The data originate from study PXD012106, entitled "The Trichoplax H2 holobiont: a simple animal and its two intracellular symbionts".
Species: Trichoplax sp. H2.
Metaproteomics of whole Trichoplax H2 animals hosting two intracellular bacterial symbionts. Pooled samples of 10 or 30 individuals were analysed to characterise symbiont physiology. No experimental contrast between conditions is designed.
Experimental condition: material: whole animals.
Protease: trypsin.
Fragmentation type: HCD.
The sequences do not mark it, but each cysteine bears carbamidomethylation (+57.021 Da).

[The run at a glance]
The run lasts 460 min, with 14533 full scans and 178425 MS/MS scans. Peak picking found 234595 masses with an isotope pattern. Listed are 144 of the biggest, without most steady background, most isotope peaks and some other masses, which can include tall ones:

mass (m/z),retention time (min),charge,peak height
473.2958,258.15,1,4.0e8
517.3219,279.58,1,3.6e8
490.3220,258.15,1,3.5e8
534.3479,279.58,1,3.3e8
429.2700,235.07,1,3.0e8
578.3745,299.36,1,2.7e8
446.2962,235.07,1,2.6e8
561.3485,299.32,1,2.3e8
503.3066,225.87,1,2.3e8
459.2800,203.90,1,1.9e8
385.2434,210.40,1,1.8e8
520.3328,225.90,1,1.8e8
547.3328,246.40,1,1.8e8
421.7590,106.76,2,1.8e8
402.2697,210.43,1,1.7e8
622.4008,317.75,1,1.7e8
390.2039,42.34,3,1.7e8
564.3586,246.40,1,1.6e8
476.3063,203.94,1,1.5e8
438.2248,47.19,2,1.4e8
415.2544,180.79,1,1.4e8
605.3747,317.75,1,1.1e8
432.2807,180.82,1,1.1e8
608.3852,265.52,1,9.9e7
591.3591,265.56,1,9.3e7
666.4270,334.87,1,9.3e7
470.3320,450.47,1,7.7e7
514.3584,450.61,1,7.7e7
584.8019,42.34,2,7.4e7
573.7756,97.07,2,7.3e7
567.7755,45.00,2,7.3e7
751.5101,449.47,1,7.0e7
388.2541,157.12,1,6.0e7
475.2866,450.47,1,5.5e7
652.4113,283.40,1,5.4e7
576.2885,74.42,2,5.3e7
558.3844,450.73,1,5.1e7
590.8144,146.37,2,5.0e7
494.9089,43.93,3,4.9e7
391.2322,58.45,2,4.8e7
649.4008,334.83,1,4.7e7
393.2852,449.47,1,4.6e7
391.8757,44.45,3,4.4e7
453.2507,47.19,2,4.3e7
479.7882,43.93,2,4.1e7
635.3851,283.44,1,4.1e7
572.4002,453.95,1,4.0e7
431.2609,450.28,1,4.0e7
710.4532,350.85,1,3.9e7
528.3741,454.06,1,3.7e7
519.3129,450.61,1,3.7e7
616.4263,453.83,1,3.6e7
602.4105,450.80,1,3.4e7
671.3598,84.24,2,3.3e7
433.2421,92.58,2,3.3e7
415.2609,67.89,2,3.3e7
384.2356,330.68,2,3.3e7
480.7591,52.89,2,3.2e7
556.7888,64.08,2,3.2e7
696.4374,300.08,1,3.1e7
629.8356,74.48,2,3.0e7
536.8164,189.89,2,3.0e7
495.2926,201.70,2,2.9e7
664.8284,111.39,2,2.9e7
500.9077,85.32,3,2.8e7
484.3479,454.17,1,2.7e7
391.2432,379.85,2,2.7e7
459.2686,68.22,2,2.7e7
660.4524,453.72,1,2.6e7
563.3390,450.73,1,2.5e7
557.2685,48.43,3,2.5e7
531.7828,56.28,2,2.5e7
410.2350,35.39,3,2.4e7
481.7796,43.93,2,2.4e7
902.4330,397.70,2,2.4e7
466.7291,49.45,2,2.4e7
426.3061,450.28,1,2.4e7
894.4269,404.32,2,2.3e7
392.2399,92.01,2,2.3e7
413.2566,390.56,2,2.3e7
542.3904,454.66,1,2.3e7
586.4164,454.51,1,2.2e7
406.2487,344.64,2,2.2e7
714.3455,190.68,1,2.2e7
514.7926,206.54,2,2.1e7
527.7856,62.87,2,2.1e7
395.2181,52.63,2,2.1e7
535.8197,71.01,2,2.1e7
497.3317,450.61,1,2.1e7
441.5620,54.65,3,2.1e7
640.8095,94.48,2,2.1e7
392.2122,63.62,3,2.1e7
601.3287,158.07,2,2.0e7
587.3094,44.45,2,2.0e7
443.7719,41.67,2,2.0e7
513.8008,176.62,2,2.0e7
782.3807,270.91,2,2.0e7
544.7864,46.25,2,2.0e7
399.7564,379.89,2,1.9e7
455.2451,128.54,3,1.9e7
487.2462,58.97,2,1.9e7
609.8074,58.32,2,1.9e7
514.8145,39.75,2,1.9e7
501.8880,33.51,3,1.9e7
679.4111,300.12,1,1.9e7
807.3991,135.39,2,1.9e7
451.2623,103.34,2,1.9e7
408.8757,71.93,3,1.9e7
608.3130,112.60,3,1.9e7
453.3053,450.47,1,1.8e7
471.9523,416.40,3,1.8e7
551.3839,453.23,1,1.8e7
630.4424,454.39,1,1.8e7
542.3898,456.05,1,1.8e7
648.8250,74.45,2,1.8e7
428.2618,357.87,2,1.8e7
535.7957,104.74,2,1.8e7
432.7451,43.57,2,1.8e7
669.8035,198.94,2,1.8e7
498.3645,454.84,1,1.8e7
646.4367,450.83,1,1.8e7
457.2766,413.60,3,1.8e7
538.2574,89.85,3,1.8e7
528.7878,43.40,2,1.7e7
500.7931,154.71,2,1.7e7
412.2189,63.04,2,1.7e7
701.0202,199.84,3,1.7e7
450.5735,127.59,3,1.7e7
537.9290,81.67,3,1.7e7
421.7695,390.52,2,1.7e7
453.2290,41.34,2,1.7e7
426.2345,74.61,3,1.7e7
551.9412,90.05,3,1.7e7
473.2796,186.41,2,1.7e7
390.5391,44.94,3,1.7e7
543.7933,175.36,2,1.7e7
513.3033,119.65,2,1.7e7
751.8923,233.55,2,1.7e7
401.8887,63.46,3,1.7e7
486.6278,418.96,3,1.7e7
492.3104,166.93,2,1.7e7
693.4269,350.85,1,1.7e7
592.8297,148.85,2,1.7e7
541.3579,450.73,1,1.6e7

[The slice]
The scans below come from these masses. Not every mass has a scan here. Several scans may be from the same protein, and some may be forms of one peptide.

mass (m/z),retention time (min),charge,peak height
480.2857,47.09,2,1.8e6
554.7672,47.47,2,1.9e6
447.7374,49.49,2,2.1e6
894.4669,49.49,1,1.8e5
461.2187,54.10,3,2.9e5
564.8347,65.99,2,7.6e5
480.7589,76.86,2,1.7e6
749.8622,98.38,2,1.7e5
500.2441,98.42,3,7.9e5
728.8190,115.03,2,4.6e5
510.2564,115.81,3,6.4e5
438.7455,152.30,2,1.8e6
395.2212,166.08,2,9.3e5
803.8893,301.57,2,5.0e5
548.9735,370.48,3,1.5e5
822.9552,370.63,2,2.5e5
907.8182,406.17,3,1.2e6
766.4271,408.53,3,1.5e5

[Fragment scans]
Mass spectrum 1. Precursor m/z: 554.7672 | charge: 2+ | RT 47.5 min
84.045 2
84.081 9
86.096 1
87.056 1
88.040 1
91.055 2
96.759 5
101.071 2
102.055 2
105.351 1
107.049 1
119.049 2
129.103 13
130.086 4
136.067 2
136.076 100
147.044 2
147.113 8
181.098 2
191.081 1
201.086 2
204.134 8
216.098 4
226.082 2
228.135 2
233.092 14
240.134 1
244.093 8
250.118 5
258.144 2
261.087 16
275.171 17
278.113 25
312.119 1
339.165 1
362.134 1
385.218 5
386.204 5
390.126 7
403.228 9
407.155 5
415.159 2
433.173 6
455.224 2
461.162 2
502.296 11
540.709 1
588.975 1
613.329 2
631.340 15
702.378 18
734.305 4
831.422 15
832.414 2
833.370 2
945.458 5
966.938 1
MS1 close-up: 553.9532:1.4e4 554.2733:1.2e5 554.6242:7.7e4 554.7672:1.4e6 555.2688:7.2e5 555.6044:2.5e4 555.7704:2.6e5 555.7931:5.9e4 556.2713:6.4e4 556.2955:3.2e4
Peptide candidates:
- YNEAEVQAGK [firm]
From: V-type proton ATPase subunit C (TRIADDRAFT_19844, B3RKI5, Trichoplax adhaerens)
Assigned peaks: y1 147.113, y2 204.134, y3 275.171, y4 403.228, y5 502.296, y6 631.340, y7 702.378, y8 831.422, y9 945.458, b2 278.113, b3 407.155, y1-H2O 129.103, y1-NH3 130.086, y3-NH3 258.144, y4-H2O 385.218, y4-NH3 386.204, y6-H2O 613.329, b2-NH3 261.087, b3-NH3 390.126, b4-NH3 461.162, a2 250.118, EA internal 201.086, NE-CO internal 216.098, NE-H2O internal 226.082, VQ internal 228.135, NE internal 244.093, Imm-E-H2O 84.045, Imm-K-NH3 84.081, Imm-N 87.056, Imm-Q 101.071, Imm-E 102.055, Imm-Y 136.076

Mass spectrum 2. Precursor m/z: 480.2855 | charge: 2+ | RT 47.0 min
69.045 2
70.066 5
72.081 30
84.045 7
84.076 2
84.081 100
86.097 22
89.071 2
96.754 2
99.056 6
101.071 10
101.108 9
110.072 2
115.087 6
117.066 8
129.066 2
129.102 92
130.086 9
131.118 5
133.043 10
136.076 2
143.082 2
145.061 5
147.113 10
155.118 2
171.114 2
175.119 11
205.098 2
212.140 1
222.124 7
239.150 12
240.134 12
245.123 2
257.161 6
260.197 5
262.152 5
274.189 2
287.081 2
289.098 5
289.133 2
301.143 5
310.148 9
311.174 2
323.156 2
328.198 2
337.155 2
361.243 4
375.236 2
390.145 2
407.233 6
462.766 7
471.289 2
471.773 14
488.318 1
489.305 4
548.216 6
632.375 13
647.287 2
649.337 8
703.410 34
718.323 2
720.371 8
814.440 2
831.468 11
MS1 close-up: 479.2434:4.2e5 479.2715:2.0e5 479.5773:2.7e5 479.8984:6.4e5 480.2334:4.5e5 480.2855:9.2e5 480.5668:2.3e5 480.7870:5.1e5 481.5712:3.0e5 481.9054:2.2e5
Peptide candidates:
- KQAGSLLSR [firm]
From: V-type proton ATPase subunit C (TRIADDRAFT_19844, B3RKI5, Trichoplax adhaerens)
Assigned peaks: y1 175.119, y2 262.152, y3 375.236, y4 488.318, y6 632.375, y7 703.410, y8 831.468, b2 257.161, b3 328.198, y2-NH3 245.123, y8-NH3 814.440, y8-H2O 2+ 407.233, b2-H2O 239.150, b2-NH3 240.134, b3-NH3 311.174, a1 101.108, precursor-NH3 2+ 471.773, Imm-Q-NH3 84.045, Imm-K-NH3 84.081, Imm-L/I 86.097, Imm-Q 101.071
Further peaks fit a co-eluting peptide: GSCKDVAACQTLK, 3+, precursor 479.90. Ions: b2 145.061, y1 147.113, y2 260.197, y3 361.243, y4 489.305, b5 548.216, y5 649.337, b7 718.323, y6 720.371

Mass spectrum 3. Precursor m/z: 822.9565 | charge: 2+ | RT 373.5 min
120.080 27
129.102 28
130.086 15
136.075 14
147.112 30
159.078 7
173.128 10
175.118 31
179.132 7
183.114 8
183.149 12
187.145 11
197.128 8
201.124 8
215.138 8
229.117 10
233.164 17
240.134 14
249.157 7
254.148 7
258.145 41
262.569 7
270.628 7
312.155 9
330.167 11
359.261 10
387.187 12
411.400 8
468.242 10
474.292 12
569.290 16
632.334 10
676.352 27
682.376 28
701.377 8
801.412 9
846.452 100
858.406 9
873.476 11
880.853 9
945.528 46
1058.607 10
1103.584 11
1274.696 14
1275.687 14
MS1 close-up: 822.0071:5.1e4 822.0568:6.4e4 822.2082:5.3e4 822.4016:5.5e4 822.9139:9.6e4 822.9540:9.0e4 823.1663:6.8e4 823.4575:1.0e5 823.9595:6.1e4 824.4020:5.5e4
Peptide candidates:
- VGTLDTLVGLSDDLVK [firm]
From: V-type proton ATPase subunit C (TRIADDRAFT_19844, B3RKI5, Trichoplax adhaerens)
Assigned peaks: y1 147.112, y3 359.261, y4 474.292, y6 676.352, y8 846.452, y9 945.528, y10 1058.607, y12 1274.696, b3 258.145, y1-NH3 130.086, b3-H2O 240.134, b5-H2O 468.242, b6-H2O 569.290, b7-H2O 682.376, a2 129.102, GT internal 159.078, LS-CO internal 173.128, LS-H2O internal 183.114, TL-CO internal 187.145, TL-H2O internal 197.128, LS internal 201.124, TL internal 215.138, LD internal 229.117, TLD-H2O internal 312.155, TLD internal 330.167, GTLD internal 387.187

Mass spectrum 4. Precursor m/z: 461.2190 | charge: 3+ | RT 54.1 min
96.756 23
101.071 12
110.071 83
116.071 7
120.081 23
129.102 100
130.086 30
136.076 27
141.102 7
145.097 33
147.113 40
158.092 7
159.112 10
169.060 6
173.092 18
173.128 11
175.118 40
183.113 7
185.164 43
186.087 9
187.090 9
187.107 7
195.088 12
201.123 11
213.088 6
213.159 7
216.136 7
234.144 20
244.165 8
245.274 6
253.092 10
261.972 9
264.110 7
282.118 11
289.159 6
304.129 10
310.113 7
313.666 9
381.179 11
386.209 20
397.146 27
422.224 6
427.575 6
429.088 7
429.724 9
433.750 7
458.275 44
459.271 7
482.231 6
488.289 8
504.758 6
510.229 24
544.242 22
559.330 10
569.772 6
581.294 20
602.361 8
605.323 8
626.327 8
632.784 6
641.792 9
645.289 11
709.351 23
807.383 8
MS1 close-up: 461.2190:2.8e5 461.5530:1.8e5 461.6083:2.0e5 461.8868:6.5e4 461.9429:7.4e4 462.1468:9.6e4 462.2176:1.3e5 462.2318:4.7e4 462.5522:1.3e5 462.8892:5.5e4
Peptide candidates:
- VSGHDLQTYM[Oxidation]SK [firm]
From: V-type proton ATPase subunit C (TRIADDRAFT_19844, B3RKI5, Trichoplax adhaerens)
Assigned peaks: y1 147.113, y2 234.144, y3 381.179, y4 544.242, y5 645.289, y11 2+ 641.792, b2 187.107, y1-H2O 129.102, y1-NH3 130.086, y4-NH3 2+ 264.110, y5-CH4SO 581.294, y6-CH4SO 709.351, y11-H2O 2+ 632.784, a2 159.112, a3 216.136, SGH internal 282.118, GHD internal 310.113, SGHD internal 397.146, Imm-Q 101.071, Imm-H 110.071, Imm-Y 136.076

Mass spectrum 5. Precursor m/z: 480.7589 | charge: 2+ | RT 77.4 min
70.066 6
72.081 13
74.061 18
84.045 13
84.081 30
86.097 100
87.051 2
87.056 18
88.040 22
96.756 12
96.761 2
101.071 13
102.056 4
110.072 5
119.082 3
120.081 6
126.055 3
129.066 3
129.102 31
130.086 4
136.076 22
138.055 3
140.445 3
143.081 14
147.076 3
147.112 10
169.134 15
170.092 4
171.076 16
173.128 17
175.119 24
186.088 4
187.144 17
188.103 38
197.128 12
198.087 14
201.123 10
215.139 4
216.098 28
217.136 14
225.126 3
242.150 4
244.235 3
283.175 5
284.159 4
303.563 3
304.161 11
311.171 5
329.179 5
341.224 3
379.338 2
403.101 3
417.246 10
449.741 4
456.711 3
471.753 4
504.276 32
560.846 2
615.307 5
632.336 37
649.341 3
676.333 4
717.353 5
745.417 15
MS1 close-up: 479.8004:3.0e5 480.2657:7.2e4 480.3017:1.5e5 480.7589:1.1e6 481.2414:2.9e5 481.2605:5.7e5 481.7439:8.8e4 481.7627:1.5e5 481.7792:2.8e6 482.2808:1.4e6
Peptide candidates:
- NTLQSLER [firm]
From: V-type proton ATPase subunit C (TRIADDRAFT_19844, B3RKI5, Trichoplax adhaerens)
Assigned peaks: y1 175.119, y2 304.161, y3 417.246, y4 504.276, y5 632.336, y6 745.417, b2 216.098, b3 329.179, y5-NH3 615.307, b2-H2O 198.087, b3-H2O 311.171, a1 87.056, a2 188.103, precursor-H2O 2+ 471.753, SL-CO internal 173.128, TL-CO internal 187.144, TL-H2O internal 197.128, SL internal 201.123, TL internal 215.139, LQ internal 242.150, Imm-T 74.061, Imm-E-H2O 84.045, Imm-L/I 86.097, Imm-Q 101.071, Imm-E 102.056

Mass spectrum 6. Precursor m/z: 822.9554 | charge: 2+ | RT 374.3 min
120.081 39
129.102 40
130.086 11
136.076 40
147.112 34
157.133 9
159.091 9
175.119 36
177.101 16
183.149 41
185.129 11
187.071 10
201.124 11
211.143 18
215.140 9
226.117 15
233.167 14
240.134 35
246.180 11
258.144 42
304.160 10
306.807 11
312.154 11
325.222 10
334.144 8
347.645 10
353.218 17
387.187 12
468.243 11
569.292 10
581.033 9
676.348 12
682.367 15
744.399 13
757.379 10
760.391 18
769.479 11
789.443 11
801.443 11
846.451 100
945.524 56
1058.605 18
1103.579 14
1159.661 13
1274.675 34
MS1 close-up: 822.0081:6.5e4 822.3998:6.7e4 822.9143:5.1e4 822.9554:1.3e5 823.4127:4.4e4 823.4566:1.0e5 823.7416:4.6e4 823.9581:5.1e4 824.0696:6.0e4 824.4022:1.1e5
The same precursor as scan 3. Shared peaks include scan 3's b3, y1, y6, y8, y9, y10 and y12.
Peptide candidates:
- VGTLDTLVGLSDDLVK [firm]
From: V-type proton ATPase subunit C (TRIADDRAFT_19844, B3RKI5, Trichoplax adhaerens)
Assigned peaks: y1 147.112, y2 246.180, y6 676.348, y7 789.443, y8 846.451, y9 945.524, y10 1058.605, y11 1159.661, y12 1274.675, b3 258.144, y1-NH3 130.086, b3-H2O 240.134, b4-H2O 353.218, b5-H2O 468.243, b6-H2O 569.292, b7-H2O 682.367, a2 129.102, LS internal 201.124, TL internal 215.140, GTLD internal 387.187

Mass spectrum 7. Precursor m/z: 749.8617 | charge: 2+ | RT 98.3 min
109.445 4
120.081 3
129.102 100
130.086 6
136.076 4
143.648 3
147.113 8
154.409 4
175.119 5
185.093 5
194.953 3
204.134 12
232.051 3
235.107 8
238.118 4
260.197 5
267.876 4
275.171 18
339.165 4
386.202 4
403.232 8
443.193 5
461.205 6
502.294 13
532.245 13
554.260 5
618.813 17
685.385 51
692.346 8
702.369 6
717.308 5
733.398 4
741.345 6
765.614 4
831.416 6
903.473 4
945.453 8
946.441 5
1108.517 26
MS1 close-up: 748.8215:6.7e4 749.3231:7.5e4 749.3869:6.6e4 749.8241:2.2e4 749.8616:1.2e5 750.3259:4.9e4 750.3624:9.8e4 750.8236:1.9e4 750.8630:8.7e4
Relative to scan 1, this peptide measures about 390.19 Da heavier. Recurring here: scan 1's y1, y2, y3, y4, y5, y7, y8 and y9.
Peptide candidates:
- DFKYNEAEVQAGK [firm]
From: V-type proton ATPase subunit C (TRIADDRAFT_19844, B3RKI5, Trichoplax adhaerens)
Assigned peaks: y1 147.113, y2 204.134, y3 275.171, y4 403.232, y5 502.294, y7 702.369, y8 831.416, y9 945.453, y10 1108.517, y11 2+ 618.813, y12 2+ 692.346, b4 554.260, y1-H2O 129.102, y1-NH3 130.086, y4-NH3 386.202, a2 235.107, precursor-NH3 2+ 741.345, Imm-F 120.081, Imm-Y 136.076

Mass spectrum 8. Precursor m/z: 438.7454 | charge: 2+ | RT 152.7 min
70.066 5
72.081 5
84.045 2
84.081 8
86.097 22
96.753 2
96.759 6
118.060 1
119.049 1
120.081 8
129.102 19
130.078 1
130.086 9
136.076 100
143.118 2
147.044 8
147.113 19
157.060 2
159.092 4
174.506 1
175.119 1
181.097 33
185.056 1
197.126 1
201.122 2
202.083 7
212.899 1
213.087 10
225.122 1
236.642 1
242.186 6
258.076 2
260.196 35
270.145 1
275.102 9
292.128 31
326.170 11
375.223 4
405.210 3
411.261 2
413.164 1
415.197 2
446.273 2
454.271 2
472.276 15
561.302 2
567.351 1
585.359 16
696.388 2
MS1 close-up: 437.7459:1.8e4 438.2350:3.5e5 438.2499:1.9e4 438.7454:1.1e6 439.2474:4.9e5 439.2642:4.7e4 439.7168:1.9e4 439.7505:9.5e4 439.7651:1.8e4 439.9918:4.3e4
Peptide candidates:
- YQLPDLK [firm]
From: V-type proton ATPase subunit C (TRIADDRAFT_19844, B3RKI5, Trichoplax adhaerens)
Assigned peaks: y1 147.113, y2 260.196, y3 375.223, y4 472.276, y4 2+ 236.642, y5 585.359, b2 292.128, b3 405.210, y1-H2O 129.102, y1-NH3 130.086, y2-H2O 242.186, y5-H2O 567.351, y6-NH3 696.388, b2-NH3 275.102, PD internal 213.087, LPD internal 326.170, Imm-P 70.066, Imm-Q-NH3 84.045, Imm-K-NH3 84.081, Imm-L/I 86.097, Imm-Y 136.076

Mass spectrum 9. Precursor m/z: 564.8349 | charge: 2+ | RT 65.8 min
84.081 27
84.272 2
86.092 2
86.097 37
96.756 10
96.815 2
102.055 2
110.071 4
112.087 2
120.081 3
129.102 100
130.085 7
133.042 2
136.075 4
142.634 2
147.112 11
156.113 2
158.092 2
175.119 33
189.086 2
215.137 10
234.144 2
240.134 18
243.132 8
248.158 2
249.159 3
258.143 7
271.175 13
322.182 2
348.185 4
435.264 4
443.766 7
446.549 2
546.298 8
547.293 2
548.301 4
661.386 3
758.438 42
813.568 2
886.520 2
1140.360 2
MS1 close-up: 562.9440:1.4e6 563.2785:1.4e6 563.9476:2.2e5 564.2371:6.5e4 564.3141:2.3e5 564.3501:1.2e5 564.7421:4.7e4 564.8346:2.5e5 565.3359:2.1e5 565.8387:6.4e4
Peptide candidates:
- IEKPLSINSK [firm]
From: V-type proton ATPase subunit C (TRIADDRAFT_19844, B3RKI5, Trichoplax adhaerens)
Assigned peaks: y1 147.112, y2 234.144, y3 348.185, y5 548.301, y6 661.386, y7 758.438, y8 886.520, y8 2+ 443.766, b2 243.132, y1-H2O 129.102, y1-NH3 130.085, a2 215.137, Imm-K-NH3 84.081, Imm-L/I 86.097, Imm-E 102.055

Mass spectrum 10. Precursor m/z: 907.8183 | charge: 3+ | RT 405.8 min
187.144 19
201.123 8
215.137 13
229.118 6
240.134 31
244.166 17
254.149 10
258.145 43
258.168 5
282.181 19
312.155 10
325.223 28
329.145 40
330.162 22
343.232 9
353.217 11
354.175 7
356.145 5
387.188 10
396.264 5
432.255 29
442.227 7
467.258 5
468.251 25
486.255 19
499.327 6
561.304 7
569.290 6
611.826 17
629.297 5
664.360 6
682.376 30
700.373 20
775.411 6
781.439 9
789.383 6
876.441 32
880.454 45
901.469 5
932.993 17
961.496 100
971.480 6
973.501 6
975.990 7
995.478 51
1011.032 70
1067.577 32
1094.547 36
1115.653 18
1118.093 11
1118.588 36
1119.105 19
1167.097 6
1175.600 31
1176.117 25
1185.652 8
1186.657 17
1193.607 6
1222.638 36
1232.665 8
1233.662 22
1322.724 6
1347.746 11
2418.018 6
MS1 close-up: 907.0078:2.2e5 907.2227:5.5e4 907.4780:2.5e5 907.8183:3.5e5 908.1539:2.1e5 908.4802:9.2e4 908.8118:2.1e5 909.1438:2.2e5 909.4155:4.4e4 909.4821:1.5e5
Peptide candidates:
- VGTLDTLVGLSDDLVKVDGYVEGVTR at M+1 [firm]
From: V-type proton ATPase subunit C (TRIADDRAFT_19844, B3RKI5, Trichoplax adhaerens)
Assigned peaks: y4 432.255, y5 561.304, y8 880.454, y9 995.478, y10 1094.547, y11 1222.638, y11 2+ 611.826, y14 2+ 775.411, y16 2+ 876.441, y17 2+ 932.993, y18 2+ 961.496, y19 2+ 1011.032, y20 2+ 1067.577, y21 2+ 1118.093, y22 2+ 1175.600, b3 258.145, b5 486.255, y22-NH3 2+ 1167.097, b3-H2O 240.134, b4-H2O 353.217, b5-H2O 468.251, b6-H2O 569.290, b7-H2O 682.376, b8-H2O 781.439, precursor-H2O 3+ 901.469, TL-CO internal 187.144, LS internal 201.123, TL internal 215.137, LD internal 229.118, GTLD internal 387.188, y21 2+ M+1 1118.588

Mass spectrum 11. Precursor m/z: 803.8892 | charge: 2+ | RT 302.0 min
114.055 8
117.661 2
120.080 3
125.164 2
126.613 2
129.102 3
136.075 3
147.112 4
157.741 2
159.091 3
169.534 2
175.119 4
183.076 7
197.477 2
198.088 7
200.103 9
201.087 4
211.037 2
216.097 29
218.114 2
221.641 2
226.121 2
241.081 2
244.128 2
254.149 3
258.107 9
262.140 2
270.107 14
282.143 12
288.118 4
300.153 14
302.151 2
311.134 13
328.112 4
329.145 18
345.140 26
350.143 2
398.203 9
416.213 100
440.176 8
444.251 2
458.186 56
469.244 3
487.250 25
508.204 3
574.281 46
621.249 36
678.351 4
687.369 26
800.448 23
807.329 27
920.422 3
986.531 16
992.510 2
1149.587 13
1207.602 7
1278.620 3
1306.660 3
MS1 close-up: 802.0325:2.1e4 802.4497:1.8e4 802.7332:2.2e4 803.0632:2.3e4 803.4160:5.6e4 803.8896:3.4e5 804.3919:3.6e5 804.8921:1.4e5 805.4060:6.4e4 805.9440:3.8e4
Peptide candidates:
- [Acetyl]-ASQEYWLISAPGDK [firm]
From: V-type proton ATPase subunit C (TRIADDRAFT_19844, B3RKI5, Trichoplax adhaerens)
Assigned peaks: y1 147.112, y2 262.140, y4 416.213, y5 487.250, y6 574.281, y7 687.369, y8 800.448, y9 986.531, y10 1149.587, y11 1278.620, b1 114.055, b2 201.087, b3 329.145, b4 458.186, b5 621.249, b6 807.329, b7 920.422, y1-H2O 129.102, y2-H2O 244.128, y4-H2O 398.203, y5-H2O 469.244, b2-H2O 183.076, b3-H2O 311.134, b4-H2O 440.176, SQ-H2O internal 198.088, SQ internal 216.097, QE internal 258.107, PGD internal 270.107, SQE internal 345.140, SQEY internal 508.204, Imm-Y 136.075, Imm-W 159.091

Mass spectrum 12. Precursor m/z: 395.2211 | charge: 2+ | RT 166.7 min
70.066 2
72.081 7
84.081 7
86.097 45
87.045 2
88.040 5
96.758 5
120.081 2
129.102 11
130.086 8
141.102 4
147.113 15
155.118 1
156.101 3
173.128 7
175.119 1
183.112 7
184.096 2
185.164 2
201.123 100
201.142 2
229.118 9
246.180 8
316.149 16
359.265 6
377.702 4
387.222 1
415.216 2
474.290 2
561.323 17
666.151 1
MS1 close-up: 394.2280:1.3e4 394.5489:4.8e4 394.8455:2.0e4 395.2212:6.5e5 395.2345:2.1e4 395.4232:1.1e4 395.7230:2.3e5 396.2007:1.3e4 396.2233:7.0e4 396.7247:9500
Peptide candidates:
- DLSDLVK [firm]
From: V-type proton ATPase subunit C (TRIADDRAFT_19844, B3RKI5, Trichoplax adhaerens)
Assigned peaks: y1 147.113, y2 246.180, y3 359.265, y4 474.290, y5 561.323, b2 229.118, b3 316.149, y1-H2O 129.102, y1-NH3 130.086, a1 88.040, a2 201.123, SDLV internal 415.216, Imm-V 72.081, Imm-K-NH3 84.081, Imm-L/I 86.097

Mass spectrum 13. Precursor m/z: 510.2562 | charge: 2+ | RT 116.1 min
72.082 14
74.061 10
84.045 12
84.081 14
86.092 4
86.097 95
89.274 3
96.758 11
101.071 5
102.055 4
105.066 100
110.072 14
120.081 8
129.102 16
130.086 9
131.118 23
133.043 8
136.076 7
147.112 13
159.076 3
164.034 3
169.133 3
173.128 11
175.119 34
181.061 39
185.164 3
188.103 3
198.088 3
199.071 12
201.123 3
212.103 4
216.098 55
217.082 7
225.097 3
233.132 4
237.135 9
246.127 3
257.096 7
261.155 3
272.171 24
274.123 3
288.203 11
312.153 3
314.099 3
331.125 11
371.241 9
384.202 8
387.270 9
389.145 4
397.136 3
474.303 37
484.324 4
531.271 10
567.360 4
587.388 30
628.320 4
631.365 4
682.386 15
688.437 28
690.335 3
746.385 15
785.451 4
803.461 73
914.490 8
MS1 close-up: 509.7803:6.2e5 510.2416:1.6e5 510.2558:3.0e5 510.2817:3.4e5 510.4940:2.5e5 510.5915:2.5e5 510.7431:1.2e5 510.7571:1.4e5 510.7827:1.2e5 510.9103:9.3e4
Peptide candidates:
- LCDM[Oxidation]IVPR [firm]
From: V-type proton ATPase subunit C (TRIADDRAFT_19844, B3RKI5, Trichoplax adhaerens)
Assigned peaks: y1 175.119, y2 272.171, y3 371.241, y4 484.324, y5 631.365, y6 746.385, b2 274.123, b3 389.145, y5-CH4SO 567.360, y6-CH4SO 682.386, a2 246.127, Imm-V 72.082, Imm-L/I 86.097, Imm-C(cam) 133.043
Further peaks fit a co-eluting peptide: SQDTLSVIR, 2+, precursor 509.78. Ions: b2 216.098, y2 288.203, b3 331.125, y3 387.270, y4 474.303, y5 587.388, y6 688.437, y7 803.461

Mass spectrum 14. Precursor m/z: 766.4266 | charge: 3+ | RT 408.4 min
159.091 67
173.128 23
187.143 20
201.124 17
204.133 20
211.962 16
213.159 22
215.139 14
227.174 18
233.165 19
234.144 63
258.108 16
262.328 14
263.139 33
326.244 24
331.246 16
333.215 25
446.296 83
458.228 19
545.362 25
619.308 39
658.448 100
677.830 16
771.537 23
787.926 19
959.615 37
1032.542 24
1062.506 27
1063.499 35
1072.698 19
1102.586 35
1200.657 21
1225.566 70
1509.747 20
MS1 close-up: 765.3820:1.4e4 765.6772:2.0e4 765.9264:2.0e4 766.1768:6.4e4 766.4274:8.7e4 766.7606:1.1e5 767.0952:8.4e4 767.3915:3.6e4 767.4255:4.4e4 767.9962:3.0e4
Peptide candidates:
- KEDFVLNSEYLSTLLVIVSK [firm]
From: V-type proton ATPase subunit C (TRIADDRAFT_19844, B3RKI5, Trichoplax adhaerens)
Assigned peaks: y2 234.144, y3 333.215, y4 446.296, y5 545.362, y6 658.448, y7 771.537, y9 959.615, y10 1072.698, b5 619.308, b9 1062.506, b10 1225.566, y4-NH3 2+ 215.139, b8-H2O 2+ 458.228, LS-CO internal 173.128, LS internal 201.124, VL internal 213.159, LL internal 227.174, LLV internal 326.244

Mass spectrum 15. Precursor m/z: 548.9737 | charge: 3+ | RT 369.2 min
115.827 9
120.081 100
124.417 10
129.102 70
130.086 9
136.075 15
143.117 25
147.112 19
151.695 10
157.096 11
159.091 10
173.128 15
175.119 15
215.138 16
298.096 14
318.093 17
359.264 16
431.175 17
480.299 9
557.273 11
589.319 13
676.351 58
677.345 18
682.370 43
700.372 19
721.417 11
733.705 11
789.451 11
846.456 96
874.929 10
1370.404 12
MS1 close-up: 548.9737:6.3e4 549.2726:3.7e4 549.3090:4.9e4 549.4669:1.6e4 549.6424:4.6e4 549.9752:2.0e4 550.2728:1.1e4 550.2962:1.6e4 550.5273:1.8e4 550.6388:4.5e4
Same neutral mass as scan 3, at another charge, but 4 min earlier. Shared peaks include scan 3's y1, y3, y6 and y8.
Peptide candidates:
- VGTLDTLVGLSDDLVK [good]
From: V-type proton ATPase subunit C (TRIADDRAFT_19844, B3RKI5, Trichoplax adhaerens)
Assigned peaks: y1 147.112, y3 359.264, y5 589.319, y6 676.351, y8 846.456, b2 157.096, y1-NH3 130.086, b7-H2O 682.370, a2 129.102, TL internal 215.138, SDD internal 318.093, LSDD internal 431.175

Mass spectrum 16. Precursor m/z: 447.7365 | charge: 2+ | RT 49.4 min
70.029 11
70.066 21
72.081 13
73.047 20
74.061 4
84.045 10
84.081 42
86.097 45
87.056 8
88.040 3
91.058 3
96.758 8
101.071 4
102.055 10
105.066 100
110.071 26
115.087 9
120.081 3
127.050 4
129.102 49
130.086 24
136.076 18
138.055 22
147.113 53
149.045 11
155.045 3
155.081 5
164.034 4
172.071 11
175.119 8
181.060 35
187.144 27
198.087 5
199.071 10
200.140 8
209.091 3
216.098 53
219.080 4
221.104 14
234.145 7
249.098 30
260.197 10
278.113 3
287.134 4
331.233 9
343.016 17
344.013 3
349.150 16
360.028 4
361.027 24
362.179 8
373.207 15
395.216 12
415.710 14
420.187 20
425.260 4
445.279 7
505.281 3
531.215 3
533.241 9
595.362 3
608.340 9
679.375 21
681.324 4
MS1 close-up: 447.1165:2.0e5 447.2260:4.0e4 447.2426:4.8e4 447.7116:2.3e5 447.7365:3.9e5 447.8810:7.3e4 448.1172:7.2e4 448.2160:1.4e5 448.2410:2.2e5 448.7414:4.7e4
Peptide candidates:
- SQAYNAIK [firm]
From: V-type proton ATPase subunit C (TRIADDRAFT_19844, B3RKI5, Trichoplax adhaerens)
Assigned peaks: y1 147.113, y2 260.197, y3 331.233, y4 445.279, y5 608.340, y6 679.375, b2 216.098, b3 287.134, y1-H2O 129.102, y1-NH3 130.086, b2-H2O 198.087, b2-NH3 199.071, AYN internal 349.150, AYNA internal 420.187, Imm-Q-NH3 84.045, Imm-K-NH3 84.081, Imm-L/I 86.097, Imm-N 87.056, Imm-Q 101.071, Imm-Y 136.076

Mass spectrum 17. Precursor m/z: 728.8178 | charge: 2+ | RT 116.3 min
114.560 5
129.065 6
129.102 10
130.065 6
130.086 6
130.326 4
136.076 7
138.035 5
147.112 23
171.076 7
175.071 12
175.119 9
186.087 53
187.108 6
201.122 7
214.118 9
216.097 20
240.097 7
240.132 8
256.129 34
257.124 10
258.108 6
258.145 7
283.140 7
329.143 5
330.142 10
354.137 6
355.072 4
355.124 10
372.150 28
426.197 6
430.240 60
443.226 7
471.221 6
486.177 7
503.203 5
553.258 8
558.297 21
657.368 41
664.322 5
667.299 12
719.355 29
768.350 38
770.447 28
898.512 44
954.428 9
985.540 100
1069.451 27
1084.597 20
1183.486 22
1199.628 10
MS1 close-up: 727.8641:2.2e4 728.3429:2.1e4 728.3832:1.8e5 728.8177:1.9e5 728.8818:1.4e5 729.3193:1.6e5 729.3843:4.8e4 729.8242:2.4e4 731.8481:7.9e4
Peptide candidates:
- SSVNDWTNNYEK [firm]
From: V-type proton ATPase subunit C (TRIADDRAFT_19844, B3RKI5, Trichoplax adhaerens)
Assigned peaks: y1 147.112, y4 553.258, y5 667.299, y6 768.350, y7 954.428, y8 1069.451, y9 1183.486, b2 175.071, b5 503.203, y1-H2O 129.102, y1-NH3 130.086, y2-H2O 258.145, b3-H2O 256.129, b5-NH3 486.177, VND internal 329.143, Imm-Y 136.076
Further peaks fit a co-eluting peptide: ANADVSGAIVQPASR, 2+, precursor 728.38. Ions: y1 175.119, b2 186.087, b3 257.124, b4 372.150, y4 430.240, y5 558.297, y6 657.368, y7 770.447, y10 985.540, y11 1084.597, y12 1199.628

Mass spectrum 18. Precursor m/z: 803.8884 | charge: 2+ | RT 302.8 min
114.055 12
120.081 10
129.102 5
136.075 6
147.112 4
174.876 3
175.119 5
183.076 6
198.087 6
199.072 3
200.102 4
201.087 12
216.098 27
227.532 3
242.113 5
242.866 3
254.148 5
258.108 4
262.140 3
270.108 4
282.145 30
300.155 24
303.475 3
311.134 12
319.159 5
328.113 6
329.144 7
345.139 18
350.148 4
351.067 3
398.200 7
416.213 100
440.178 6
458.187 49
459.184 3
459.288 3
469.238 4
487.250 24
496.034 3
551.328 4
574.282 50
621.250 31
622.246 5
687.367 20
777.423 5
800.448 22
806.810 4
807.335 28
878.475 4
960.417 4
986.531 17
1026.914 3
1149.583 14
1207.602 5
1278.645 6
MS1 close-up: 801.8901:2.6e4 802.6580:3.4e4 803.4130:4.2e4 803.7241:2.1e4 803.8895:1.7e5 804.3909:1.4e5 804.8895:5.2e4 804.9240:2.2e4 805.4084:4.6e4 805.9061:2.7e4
The same precursor as scan 11. The peaks in common include scan 11's y4, y5, y6, y7, y8, y9, y10 and y11.
Peptide candidates:
- [Acetyl]-ASQEYWLISAPGDK [firm]
From: V-type proton ATPase subunit C (TRIADDRAFT_19844, B3RKI5, Trichoplax adhaerens)
Assigned peaks: y1 147.112, y2 262.140, y3 319.159, y4 416.213, y5 487.250, y6 574.282, y7 687.367, y8 800.448, y9 986.531, y10 1149.583, y11 1278.645, b1 114.055, b2 201.087, b3 329.144, b4 458.187, b5 621.250, b6 807.335, y1-H2O 129.102, y4-H2O 398.200, y5-H2O 469.238, b2-H2O 183.076, b3-H2O 311.134, b4-H2O 440.178, SQ-H2O internal 198.087, SQ internal 216.098, QE internal 258.108, PGD internal 270.108, SQE internal 345.139, YW internal 350.148, Imm-Y 136.075

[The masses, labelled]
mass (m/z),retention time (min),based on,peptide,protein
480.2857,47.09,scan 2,KQAGSLLSR,V-type proton ATPase subunit C (B3RKI5)
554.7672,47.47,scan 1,YNEAEVQAGK,V-type proton ATPase subunit C (B3RKI5)
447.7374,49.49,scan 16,SQAYNAIK,V-type proton ATPase subunit C (B3RKI5)
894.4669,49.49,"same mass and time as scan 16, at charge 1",SQAYNAIK,V-type proton ATPase subunit C (B3RKI5)
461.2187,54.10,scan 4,VSGHDLQTYM[Oxidation]SK,V-type proton ATPase subunit C (B3RKI5)
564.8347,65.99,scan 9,IEKPLSINSK,V-type proton ATPase subunit C (B3RKI5)
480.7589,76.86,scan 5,NTLQSLER,V-type proton ATPase subunit C (B3RKI5)
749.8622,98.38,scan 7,DFKYNEAEVQAGK,V-type proton ATPase subunit C (B3RKI5)
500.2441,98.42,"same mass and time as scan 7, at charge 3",DFKYNEAEVQAGK,V-type proton ATPase subunit C (B3RKI5)
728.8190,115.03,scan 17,SSVNDWTNNYEK,V-type proton ATPase subunit C (B3RKI5)
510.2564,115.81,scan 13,LCDM[Oxidation]IVPR,V-type proton ATPase subunit C (B3RKI5)
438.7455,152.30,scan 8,YQLPDLK,V-type proton ATPase subunit C (B3RKI5)
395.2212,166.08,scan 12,DLSDLVK,V-type proton ATPase subunit C (B3RKI5)
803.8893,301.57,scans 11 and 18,[Acetyl]-ASQEYWLISAPGDK,V-type proton ATPase subunit C (B3RKI5)
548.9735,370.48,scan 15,VGTLDTLVGLSDDLVK,V-type proton ATPase subunit C (B3RKI5)
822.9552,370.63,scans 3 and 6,VGTLDTLVGLSDDLVK,V-type proton ATPase subunit C (B3RKI5)
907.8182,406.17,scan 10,VGTLDTLVGLSDDLVKVDGYVEGVTR at M+1,V-type proton ATPase subunit C (B3RKI5)
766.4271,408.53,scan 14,KEDFVLNSEYLSTLLVIVSK,V-type proton ATPase subunit C (B3RKI5)

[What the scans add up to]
- Scans 1, 2, 3, 4, 5, 6, 7, 8, 9, 10, 11, 12, 13, 14, 15, 16, 17 and 18: 15 peptides of V-type proton ATPase subunit C (TRIADDRAFT_19844, B3RKI5, Trichoplax adhaerens). These scans cover residues 2-15, 31-73, 96-107, 137-208 and 247-259 of its 379 residues.